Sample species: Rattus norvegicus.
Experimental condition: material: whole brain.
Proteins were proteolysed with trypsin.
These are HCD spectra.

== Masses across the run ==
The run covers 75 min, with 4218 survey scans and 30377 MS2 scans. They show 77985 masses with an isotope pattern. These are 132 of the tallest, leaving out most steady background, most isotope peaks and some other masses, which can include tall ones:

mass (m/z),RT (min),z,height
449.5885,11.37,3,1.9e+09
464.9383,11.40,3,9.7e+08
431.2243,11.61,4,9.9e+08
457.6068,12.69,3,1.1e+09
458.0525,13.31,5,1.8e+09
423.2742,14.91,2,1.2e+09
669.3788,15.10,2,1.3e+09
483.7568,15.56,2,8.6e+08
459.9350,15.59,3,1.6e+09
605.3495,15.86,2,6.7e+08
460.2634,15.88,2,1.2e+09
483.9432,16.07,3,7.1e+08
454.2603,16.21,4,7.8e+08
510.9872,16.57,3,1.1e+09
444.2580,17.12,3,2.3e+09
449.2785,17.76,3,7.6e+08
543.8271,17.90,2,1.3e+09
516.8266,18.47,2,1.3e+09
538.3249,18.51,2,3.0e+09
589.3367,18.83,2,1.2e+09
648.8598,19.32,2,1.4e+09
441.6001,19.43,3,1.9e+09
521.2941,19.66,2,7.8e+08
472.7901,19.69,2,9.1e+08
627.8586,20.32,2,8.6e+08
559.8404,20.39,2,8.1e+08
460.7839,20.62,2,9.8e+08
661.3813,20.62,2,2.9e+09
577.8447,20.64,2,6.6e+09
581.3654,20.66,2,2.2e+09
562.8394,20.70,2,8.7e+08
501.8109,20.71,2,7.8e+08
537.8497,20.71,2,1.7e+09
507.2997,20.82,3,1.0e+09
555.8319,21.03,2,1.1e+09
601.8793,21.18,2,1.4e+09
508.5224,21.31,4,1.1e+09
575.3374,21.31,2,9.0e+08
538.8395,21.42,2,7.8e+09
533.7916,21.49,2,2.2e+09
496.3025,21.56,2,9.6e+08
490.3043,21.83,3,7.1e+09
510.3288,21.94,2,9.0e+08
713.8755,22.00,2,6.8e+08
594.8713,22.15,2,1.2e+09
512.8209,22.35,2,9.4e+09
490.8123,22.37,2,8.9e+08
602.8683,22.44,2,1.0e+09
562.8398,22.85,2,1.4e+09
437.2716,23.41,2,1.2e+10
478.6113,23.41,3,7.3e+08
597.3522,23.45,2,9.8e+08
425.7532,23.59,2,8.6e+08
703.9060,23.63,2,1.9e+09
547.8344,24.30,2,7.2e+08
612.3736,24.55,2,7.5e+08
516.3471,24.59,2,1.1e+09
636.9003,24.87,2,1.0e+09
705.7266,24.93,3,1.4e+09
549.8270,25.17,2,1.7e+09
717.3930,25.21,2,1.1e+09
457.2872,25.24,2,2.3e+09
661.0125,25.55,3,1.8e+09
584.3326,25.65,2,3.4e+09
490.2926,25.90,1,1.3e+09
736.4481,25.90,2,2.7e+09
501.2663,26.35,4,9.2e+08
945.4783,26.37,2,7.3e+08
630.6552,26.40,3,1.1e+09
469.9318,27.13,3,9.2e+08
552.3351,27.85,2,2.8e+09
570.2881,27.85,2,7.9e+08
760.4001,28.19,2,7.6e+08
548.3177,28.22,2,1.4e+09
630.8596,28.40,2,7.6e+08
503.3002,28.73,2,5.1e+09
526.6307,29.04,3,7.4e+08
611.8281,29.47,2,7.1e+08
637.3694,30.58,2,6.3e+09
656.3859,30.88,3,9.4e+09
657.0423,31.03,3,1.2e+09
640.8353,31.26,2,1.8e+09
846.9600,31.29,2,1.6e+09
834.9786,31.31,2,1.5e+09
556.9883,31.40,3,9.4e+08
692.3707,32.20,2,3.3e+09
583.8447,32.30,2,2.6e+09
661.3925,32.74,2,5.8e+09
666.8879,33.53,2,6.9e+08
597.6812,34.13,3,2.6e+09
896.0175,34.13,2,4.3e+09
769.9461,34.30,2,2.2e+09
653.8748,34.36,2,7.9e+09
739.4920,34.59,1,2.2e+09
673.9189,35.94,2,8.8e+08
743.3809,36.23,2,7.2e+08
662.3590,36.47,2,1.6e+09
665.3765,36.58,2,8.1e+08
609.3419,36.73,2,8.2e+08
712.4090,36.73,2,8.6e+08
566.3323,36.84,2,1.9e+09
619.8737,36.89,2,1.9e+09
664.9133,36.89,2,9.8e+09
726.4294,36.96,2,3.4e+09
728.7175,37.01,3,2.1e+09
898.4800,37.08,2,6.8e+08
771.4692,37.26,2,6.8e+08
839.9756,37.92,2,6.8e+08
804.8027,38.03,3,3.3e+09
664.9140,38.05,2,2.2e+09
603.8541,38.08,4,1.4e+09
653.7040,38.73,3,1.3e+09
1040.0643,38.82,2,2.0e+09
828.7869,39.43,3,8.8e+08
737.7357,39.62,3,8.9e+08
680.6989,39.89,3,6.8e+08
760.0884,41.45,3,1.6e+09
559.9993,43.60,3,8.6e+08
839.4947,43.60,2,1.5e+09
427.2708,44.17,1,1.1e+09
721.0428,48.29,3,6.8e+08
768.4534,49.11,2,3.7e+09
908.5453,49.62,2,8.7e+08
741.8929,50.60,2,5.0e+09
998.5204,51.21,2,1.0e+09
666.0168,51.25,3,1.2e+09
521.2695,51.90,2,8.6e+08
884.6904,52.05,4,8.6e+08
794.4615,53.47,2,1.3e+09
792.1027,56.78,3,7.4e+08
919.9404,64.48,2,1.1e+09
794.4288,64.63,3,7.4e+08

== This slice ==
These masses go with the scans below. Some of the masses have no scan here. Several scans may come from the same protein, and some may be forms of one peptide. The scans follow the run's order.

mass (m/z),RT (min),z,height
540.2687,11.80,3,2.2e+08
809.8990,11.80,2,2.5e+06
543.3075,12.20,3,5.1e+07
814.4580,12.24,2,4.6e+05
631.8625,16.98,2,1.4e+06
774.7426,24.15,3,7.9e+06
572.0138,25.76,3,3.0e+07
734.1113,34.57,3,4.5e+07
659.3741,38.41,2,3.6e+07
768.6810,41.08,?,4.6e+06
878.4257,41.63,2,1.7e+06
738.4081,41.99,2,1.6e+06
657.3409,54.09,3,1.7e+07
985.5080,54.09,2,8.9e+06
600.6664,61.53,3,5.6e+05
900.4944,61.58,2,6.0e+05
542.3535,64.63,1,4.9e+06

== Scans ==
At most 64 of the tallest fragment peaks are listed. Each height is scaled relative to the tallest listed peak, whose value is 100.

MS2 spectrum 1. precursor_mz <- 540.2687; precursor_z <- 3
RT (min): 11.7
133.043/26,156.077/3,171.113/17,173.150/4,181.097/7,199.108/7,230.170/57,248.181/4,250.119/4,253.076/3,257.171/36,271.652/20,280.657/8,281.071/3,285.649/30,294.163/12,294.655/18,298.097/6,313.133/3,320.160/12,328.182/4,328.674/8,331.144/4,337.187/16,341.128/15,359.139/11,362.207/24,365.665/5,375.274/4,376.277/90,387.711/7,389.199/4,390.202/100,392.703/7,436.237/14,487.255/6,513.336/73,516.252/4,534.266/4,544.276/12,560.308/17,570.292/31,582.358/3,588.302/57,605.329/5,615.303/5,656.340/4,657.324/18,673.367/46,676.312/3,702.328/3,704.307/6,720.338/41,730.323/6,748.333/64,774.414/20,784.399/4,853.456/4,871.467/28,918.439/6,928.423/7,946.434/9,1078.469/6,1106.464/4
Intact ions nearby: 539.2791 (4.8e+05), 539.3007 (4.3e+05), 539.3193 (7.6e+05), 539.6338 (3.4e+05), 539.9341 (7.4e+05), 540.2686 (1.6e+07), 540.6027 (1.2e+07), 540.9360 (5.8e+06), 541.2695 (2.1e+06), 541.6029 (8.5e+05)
Rank 1: [+229.1629]-C[+57.0215]PTC[+57.0215]PTC[+57.0215]HK[+229.1629]
Confidence in the match: secure, 99%
Source protein: Ig gamma-2B chain C region (Igh-1a, P20761)
Fragment ions: [(133.043, "C(cam) immonium"), (171.113, "int PT-CO"), (181.097, "int PT-H2O"), (199.108, "int PT"), (230.170, "tag ion"), (257.171, "y2^2"), (298.097, "int C[+57.0215]H"), (328.674, "y3-NH3^2"), (337.187, "y3^2"), (341.128, "int PTC[+57.0215]-H2O"), (359.139, "int PTC[+57.0215]"), (362.207, "a1"), (376.277, "y1"), (387.711, "y4^2"), (390.202, "b1"), (436.237, "y5^2"), (487.255, "b2"), (513.336, "y2"), (516.252, "y6^2"), (534.266, "precursor-H2O^3"), (560.308, "a3"), (570.292, "b3-H2O"), (588.302, "b3"), (615.303, "y8^2"), (656.340, "y3-NH3"), (673.367, "y3"), (720.338, "a4"), (730.323, "b4-H2O"), (748.333, "b4"), (774.414, "y4"), (853.456, "y5-H2O"), (871.467, "y5"), (918.439, "a6"), (928.423, "b6-H2O"), (946.434, "b6"), (1078.469, "a7"), (1106.464, "b7")]

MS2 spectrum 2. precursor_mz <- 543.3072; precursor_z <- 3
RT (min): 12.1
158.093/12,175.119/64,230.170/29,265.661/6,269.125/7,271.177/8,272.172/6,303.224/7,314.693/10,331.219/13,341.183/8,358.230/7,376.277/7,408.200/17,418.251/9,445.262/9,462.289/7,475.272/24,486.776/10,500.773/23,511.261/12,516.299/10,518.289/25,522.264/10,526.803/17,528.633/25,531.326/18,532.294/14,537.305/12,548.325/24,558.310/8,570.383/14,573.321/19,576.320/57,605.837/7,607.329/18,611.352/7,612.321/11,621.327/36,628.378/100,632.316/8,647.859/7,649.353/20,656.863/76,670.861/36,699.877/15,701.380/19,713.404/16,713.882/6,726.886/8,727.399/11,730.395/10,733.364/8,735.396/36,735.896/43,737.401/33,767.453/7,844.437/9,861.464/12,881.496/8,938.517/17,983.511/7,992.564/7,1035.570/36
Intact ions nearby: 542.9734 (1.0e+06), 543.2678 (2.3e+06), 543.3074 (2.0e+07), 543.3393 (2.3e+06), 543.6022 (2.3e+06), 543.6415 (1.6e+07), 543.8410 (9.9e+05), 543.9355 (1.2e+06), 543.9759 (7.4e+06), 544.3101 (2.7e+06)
Rank 1: [+229.1629]-TSGTPGNRPGSVIR
Confidence in the match: secure, 99%
Source protein: C-Jun-amino-terminal kinase-interacting protein 4 (Spag9, A0A0G2K6E8)
Fragment ions: [(158.093, "y1-NH3"), (175.119, "y1"), (230.170, "tag ion"), (269.125, "int PGN"), (271.177, "y2-NH3"), (303.224, "a1"), (314.693, "y6^2"), (331.219, "b1"), (341.183, "int PGSV"), (418.251, "b2"), (475.272, "b3"), (500.773, "b8^2"), (518.289, "y10-NH3^2"), (526.803, "y10^2"), (531.326, "y5"), (537.305, "precursor-H2O^3"), (548.325, "a4"), (558.310, "b4-H2O"), (576.320, "b4"), (605.837, "y12^2"), (611.352, "y6-NH3"), (612.321, "b11-H2O^2"), (621.327, "b11^2"), (628.378, "y6"), (649.353, "y13^2"), (670.861, "b12^2"), (727.399, "b13^2"), (730.395, "b6"), (767.453, "y7-NH3"), (844.437, "b7"), (881.496, "y8-NH3"), (938.517, "y9-NH3"), (983.511, "b8-NH3"), (1035.570, "y10-NH3")]

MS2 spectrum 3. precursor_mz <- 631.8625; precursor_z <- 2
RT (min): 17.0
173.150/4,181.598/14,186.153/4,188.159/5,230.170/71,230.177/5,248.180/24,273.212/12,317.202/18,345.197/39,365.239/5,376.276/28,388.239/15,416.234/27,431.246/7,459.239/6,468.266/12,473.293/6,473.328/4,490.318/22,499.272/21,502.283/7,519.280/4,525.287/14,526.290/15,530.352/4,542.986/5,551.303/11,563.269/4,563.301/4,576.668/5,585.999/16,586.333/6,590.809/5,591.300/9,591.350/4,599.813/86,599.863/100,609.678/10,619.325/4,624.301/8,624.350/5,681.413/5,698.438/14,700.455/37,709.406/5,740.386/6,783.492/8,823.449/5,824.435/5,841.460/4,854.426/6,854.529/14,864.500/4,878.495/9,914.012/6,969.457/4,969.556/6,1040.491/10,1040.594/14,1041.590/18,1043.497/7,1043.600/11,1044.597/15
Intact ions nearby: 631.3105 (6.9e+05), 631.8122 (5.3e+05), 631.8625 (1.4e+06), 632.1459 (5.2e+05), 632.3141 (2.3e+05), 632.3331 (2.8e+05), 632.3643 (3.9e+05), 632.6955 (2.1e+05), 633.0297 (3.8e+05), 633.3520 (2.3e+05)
Rank 1: [+229.1629]-DAM[+15.9949]PINK[+229.1629]
Confidence in the match: probable, 95%
Source protein: ATP-dependent zinc metalloprotease YME1L1 (Yme1l1, Q925S8)
Fragment ions: [(230.170, "tag ion"), (317.202, "a1"), (345.197, "b1"), (376.276, "y1"), (388.239, "a2"), (416.234, "b2"), (473.293, "y2-NH3"), (490.318, "y2"), (499.272, "b3-CH4SO"), (563.269, "b3"), (599.863, "precursor-CH4SO^2"), (700.455, "y4"), (709.406, "b5-CH4SO"), (783.492, "y5-CH4SO"), (823.449, "b6-CH4SO"), (854.529, "y6-CH4SO")]

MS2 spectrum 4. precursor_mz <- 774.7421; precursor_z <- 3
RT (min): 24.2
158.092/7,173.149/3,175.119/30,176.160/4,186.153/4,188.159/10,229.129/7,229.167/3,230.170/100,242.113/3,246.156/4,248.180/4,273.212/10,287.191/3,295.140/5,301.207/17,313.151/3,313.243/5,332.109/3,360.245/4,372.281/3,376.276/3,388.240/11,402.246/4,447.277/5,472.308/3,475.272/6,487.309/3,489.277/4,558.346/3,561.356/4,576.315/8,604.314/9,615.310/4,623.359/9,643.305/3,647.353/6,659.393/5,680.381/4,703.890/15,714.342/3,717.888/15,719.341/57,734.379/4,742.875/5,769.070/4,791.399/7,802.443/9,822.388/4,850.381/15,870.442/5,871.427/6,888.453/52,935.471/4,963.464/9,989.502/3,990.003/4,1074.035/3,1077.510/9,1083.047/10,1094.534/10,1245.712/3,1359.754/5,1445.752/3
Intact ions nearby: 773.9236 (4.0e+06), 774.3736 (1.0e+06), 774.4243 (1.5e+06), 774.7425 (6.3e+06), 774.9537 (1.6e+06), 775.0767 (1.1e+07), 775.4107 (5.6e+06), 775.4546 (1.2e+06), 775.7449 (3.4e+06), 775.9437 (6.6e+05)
Rank 1: [+229.1629]-ASSEDMLNK[+229.1629]PGSASSGVAR
Confidence in the match: secure, 99%
Source protein: Sperm antigen with calponin homology and coiled-coil domains 1 (Specc1, A0A0G2K5D7)
Fragment ions: [(158.092, "y1-NH3"), (175.119, "y1"), (229.129, "y2-NH3"), (230.170, "tag ion"), (242.113, "int PGS"), (246.156, "y2"), (273.212, "a1"), (301.207, "b1"), (313.151, "int PGSA"), (332.109, "int SED"), (360.245, "a2"), (388.240, "b2"), (402.246, "y4"), (447.277, "a3"), (472.308, "int NK[+229.1629]"), (475.272, "b3"), (489.277, "y5"), (576.315, "y6"), (604.314, "b4"), (623.359, "y11^2"), (647.353, "y7"), (680.381, "y12^2"), (717.888, "b9^2"), (719.341, "b5"), (734.379, "y8"), (769.070, "precursor-NH3^3"), (791.399, "y9"), (802.443, "y14^2"), (822.388, "a6"), (850.381, "b6"), (870.442, "y10-H2O"), (871.427, "y10-NH3"), (888.453, "y10"), (935.471, "a7"), (963.464, "b7"), (989.502, "b16^2"), (990.003, "b16^2 M+1"), (1077.510, "b8"), (1245.712, "y11"), (1359.754, "y12")]

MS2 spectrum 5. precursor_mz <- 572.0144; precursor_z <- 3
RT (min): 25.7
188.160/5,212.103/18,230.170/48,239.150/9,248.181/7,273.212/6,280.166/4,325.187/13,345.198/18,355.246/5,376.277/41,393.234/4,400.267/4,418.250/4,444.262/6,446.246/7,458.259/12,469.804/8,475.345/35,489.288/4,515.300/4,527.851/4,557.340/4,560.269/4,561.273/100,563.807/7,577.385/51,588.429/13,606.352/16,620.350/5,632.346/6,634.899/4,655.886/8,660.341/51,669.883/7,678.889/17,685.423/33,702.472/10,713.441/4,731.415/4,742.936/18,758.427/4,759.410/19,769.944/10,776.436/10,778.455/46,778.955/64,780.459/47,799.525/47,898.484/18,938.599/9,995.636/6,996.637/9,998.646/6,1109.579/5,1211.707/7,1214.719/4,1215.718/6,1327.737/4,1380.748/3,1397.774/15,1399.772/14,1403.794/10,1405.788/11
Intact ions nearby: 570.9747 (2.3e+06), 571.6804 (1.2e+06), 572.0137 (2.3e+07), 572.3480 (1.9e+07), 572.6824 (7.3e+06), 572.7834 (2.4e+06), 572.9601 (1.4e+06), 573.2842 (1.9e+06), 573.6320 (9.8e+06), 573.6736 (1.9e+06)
Rank 1: [+229.1629]-DTDVVRPNIVK[+229.1629]
Confidence in the match: secure, 99%
Source protein: Small ribosomal subunit protein bS6m (Mrps6, F1M6D0)
Fragment ions: [(212.103, "int PN"), (230.170, "tag ion"), (325.187, "int PNI"), (345.198, "b1"), (355.246, "int VVR"), (376.277, "y1"), (400.267, "y5^2"), (418.250, "a2"), (446.246, "b2"), (458.259, "b6^2"), (469.804, "y6-NH3^2"), (475.345, "y2"), (527.851, "y7^2"), (561.273, "b3"), (563.807, "b8^2"), (577.385, "y8^2"), (588.429, "y3"), (620.350, "b9^2"), (632.346, "a4"), (634.899, "y9^2"), (660.341, "b4"), (669.883, "b10^2"), (685.423, "y10^2"), (702.472, "y4"), (731.415, "a5"), (759.410, "b5"), (799.525, "y5"), (898.484, "b6-NH3"), (938.599, "y6-NH3"), (1109.579, "b8-NH3")]

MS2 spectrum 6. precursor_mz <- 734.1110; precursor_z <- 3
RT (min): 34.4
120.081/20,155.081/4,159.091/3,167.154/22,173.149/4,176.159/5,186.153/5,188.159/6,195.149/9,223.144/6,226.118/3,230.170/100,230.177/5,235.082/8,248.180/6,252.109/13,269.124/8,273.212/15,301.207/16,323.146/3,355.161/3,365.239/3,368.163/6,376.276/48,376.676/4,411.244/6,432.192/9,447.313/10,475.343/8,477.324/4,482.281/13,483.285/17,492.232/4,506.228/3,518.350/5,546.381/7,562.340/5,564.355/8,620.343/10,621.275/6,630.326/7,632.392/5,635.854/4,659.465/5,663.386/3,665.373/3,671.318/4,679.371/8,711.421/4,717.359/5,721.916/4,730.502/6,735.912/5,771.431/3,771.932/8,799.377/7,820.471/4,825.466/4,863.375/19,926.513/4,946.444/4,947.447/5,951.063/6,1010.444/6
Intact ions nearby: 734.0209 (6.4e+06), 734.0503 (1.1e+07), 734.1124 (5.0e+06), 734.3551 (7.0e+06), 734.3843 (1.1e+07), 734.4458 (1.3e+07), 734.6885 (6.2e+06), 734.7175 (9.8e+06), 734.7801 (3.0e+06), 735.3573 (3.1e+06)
Rank 1: [+229.1629]-APQEK[+229.1629]EESLALAVK[+229.1629]
Confidence in the match: secure, 99%
Source protein: Glutathione S-transferase alpha-4 (Gsta4, P14942)
Fragment ions: [(230.170, "tag ion"), (273.212, "a1"), (301.207, "b1"), (355.161, "int PQE"), (376.276, "y1"), (475.343, "y2"), (546.381, "y3"), (635.854, "b7^2"), (659.465, "y4"), (679.371, "b8^2"), (730.502, "y5"), (735.912, "b9^2"), (771.431, "b10^2")]

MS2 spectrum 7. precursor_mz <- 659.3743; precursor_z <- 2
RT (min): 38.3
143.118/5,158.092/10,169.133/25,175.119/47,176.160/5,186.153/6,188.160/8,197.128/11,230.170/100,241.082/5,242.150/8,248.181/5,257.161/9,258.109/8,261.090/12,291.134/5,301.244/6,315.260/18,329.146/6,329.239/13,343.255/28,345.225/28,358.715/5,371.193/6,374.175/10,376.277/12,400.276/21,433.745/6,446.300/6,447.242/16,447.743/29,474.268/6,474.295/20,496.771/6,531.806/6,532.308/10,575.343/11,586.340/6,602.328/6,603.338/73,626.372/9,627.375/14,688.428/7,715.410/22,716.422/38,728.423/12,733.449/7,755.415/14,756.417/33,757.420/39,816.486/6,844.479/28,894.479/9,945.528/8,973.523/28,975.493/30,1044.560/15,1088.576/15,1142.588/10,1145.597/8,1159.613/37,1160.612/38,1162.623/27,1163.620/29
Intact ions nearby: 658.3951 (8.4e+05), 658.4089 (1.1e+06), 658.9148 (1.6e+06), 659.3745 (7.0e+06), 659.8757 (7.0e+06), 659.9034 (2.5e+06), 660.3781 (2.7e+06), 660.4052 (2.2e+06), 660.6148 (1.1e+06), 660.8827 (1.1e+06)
Rank 1: [+229.1629]-LMELQEAVR
Confidence in the match: secure, 99%
Source protein: C-Jun-amino-terminal kinase-interacting protein 4 (Spag9, A0A0G2K6E8)
Fragment ions: [(158.092, "y1-NH3"), (175.119, "y1"), (230.170, "tag ion"), (257.161, "y2-NH3"), (315.260, "a1"), (329.146, "int QEA"), (343.255, "b1"), (345.225, "y3"), (371.193, "int ELQ"), (374.175, "int MEL"), (446.300, "a2"), (474.268, "y4"), (474.295, "b2"), (575.343, "a3"), (602.328, "y5"), (603.338, "b3"), (688.428, "a4"), (715.410, "y6"), (716.422, "b4"), (816.486, "a5"), (844.479, "b5"), (945.528, "a6"), (973.523, "b6"), (975.493, "y8"), (1044.560, "b7")]

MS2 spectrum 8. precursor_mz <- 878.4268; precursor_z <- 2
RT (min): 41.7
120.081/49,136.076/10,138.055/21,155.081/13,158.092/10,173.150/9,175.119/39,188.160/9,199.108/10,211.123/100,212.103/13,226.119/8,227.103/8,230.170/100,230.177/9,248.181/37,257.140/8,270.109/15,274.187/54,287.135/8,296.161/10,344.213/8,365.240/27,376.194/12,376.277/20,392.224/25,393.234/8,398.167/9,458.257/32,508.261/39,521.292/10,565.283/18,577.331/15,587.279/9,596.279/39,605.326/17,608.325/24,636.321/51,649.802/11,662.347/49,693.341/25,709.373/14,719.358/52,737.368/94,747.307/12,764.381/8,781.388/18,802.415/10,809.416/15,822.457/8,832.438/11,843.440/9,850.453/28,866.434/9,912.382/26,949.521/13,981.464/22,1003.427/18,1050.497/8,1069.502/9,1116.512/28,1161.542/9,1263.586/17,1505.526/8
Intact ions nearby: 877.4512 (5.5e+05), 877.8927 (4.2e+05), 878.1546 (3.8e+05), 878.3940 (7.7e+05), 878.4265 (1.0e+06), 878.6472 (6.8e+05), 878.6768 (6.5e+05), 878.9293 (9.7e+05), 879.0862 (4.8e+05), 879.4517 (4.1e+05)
Rank 1: [+229.1629]-GGNFGGRGGYGGGGGGSR
Confidence in the match: probable, 85%
Not ruled out: something else, outside chance, 15%
Source protein: Heterogeneous nuclear ribonucleoprotein A3 (Hnrnpa3, Q6URK4)
Fragment ions: [(120.081, "F immonium"), (136.076, "Y immonium"), (158.092, "y1-NH3"), (175.119, "y1"), (230.170, "tag ion"), (344.213, "b2"), (376.194, "y4"), (458.257, "b3"), (577.331, "a4"), (605.326, "b4"), (649.802, "y15^2"), (662.347, "b5")]

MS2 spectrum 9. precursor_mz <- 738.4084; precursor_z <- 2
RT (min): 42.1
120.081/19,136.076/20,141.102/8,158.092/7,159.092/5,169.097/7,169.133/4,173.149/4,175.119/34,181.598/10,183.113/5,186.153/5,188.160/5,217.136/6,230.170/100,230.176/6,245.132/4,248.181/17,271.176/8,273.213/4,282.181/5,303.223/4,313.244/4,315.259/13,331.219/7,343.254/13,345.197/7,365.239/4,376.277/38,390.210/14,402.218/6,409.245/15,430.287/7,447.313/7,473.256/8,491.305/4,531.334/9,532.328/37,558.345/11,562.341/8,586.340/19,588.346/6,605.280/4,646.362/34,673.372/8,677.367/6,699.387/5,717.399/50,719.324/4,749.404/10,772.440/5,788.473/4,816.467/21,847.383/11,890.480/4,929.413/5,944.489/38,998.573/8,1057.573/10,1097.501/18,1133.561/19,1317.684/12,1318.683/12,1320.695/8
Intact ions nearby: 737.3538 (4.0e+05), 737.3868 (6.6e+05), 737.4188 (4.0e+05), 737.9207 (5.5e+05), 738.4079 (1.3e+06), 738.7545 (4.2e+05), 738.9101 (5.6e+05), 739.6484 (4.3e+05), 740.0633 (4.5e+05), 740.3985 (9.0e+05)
Rank 1: [+229.1629]-IGGESVGDLMIR
Confidence in the match: secure, 99%
Source protein: Contactin-6 (Cntn6, P97528)
Fragment ions: [(158.092, "y1-NH3"), (175.119, "y1"), (230.170, "tag ion"), (271.176, "y2-NH3"), (315.259, "a1"), (343.254, "b1"), (402.218, "y3-NH3"), (532.328, "y4"), (558.345, "a4"), (586.340, "b4"), (673.372, "b5"), (772.440, "b6"), (890.480, "y8"), (944.489, "b8"), (1057.573, "b9"), (1133.561, "y11")]

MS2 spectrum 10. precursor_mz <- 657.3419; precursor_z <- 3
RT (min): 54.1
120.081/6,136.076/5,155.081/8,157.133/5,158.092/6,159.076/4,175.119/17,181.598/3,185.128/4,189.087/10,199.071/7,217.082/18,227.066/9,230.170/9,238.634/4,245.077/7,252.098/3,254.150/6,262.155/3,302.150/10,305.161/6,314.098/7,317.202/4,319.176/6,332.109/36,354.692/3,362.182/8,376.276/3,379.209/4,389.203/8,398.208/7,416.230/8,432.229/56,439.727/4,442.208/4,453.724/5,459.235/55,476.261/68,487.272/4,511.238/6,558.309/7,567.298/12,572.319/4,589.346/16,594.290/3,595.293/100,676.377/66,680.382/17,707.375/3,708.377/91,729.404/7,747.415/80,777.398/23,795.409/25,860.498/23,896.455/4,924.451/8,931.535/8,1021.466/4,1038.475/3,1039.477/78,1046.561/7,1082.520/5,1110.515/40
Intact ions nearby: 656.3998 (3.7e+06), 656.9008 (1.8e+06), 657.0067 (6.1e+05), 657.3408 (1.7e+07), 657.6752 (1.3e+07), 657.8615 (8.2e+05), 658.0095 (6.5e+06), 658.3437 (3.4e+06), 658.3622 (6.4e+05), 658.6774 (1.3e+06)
Rank 1: [+229.1629]-SDYISEDALASLPGFR
Confidence in the match: secure, 99%
Source protein: Glycerophosphocholine cholinephosphodiesterase ENPP6 (Enpp6, B0BND0)
Fragment ions: [(120.081, "F immonium"), (136.076, "Y immonium"), (155.081, "int PG"), (157.133, "int AL-CO"), (158.092, "y1-NH3"), (159.076, "int AS"), (175.119, "y1"), (185.128, "int AL"), (189.087, "int SE-CO"), (199.071, "int SE-H2O"), (217.082, "int SE"), (227.066, "int ED-H2O"), (230.170, "tag ion"), (238.634, "y4^2"), (245.077, "int ED"), (302.150, "int PGF"), (305.161, "y2-NH3"), (314.098, "int SED-H2O"), (317.202, "b1"), (332.109, "int SED"), (362.182, "y3-NH3"), (379.209, "y3"), (432.229, "b2"), (459.235, "y4-NH3"), (476.261, "y4"), (567.298, "a3"), (572.319, "y5-NH3"), (589.346, "y5"), (595.293, "b3"), (676.377, "y6"), (680.382, "a4"), (708.377, "b4"), (729.404, "y7-H2O"), (747.415, "y7"), (777.398, "b5-H2O"), (795.409, "b5"), (860.498, "y8"), (896.455, "a6"), (924.451, "b6"), (931.535, "y9"), (1021.466, "b7-H2O"), (1039.477, "b7"), (1046.561, "y10"), (1082.520, "a8"), (1110.515, "b8")]

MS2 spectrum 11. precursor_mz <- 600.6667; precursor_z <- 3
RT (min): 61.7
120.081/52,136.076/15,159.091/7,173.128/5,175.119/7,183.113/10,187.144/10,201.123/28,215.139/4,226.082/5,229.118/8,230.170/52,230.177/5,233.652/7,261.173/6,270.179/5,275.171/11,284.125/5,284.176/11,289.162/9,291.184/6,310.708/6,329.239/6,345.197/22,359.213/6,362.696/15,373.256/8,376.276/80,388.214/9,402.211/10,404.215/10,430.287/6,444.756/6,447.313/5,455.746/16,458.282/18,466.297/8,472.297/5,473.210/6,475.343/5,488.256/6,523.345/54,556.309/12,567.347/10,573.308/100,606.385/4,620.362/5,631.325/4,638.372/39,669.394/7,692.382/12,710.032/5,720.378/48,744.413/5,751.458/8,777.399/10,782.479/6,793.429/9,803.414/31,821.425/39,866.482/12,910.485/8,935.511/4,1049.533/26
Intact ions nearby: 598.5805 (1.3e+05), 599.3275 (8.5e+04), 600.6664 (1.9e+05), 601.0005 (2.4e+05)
Rank 1: [+229.1629]-DLDFTIDLDFK[+229.1629]
Confidence in the match: secure, 99%
Source protein: Protein arginine N-methyltransferase 1 (Prmt1, Q63009)
Fragment ions: [(120.081, "F immonium"), (187.144, "int TI-CO"), (201.123, "int LD-CO"), (215.139, "int TI"), (229.118, "int LD"), (230.170, "tag ion"), (345.197, "b1"), (376.276, "y1"), (430.287, "a2"), (458.282, "b2"), (523.345, "y2"), (573.308, "b3"), (620.362, "y3-H2O"), (638.372, "y3"), (692.382, "a4"), (720.378, "b4"), (751.458, "y4"), (793.429, "a5"), (803.414, "b5-H2O"), (821.425, "b5"), (866.482, "y5"), (1049.533, "b7")]

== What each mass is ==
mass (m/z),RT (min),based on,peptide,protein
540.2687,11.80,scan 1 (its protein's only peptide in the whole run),[+229.1629]-C[+57.0215]PTC[+57.0215]PTC[+57.0215]HK[+229.1629],Igh-1a (rests on one peptide)
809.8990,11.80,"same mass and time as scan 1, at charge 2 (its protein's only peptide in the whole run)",[+229.1629]-C[+57.0215]PTC[+57.0215]PTC[+57.0215]HK[+229.1629],Igh-1a (rests on one peptide)
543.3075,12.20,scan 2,[+229.1629]-TSGTPGNRPGSVIR,Spag9
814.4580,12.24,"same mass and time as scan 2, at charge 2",[+229.1629]-TSGTPGNRPGSVIR,Spag9
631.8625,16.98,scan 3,[+229.1629]-DAM[+15.9949]PINK[+229.1629],Yme1l1
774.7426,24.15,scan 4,[+229.1629]-ASSEDMLNK[+229.1629]PGSASSGVAR,Specc1
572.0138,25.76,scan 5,[+229.1629]-DTDVVRPNIVK[+229.1629],Mrps6
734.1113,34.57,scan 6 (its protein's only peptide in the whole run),[+229.1629]-APQEK[+229.1629]EESLALAVK[+229.1629],Gsta4 (rests on one peptide)
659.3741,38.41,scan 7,[+229.1629]-LMELQEAVR,Spag9
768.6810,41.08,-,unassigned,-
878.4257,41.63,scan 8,[+229.1629]-GGNFGGRGGYGGGGGGSR,Hnrnpa3
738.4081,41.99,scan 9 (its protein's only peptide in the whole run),[+229.1629]-IGGESVGDLMIR,Cntn6 (rests on one peptide)
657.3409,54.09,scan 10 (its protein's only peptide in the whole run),[+229.1629]-SDYISEDALASLPGFR,Enpp6 (rests on one peptide)
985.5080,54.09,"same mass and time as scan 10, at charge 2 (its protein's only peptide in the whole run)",[+229.1629]-SDYISEDALASLPGFR,Enpp6 (rests on one peptide)
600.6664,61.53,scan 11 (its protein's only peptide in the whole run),[+229.1629]-DLDFTIDLDFK[+229.1629],Prmt1 (rests on one peptide)
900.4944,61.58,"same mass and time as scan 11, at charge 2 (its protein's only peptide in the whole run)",[+229.1629]-DLDFTIDLDFK[+229.1629],Prmt1 (rests on one peptide)
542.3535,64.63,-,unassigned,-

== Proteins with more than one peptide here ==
- Scans 2 and 7: 2 peptides of C-Jun-amino-terminal kinase-interacting protein 4 (Spag9, A0A0G2K6E8). These scans cover residues 526-534 and 1195-1208 of its 1352 residues.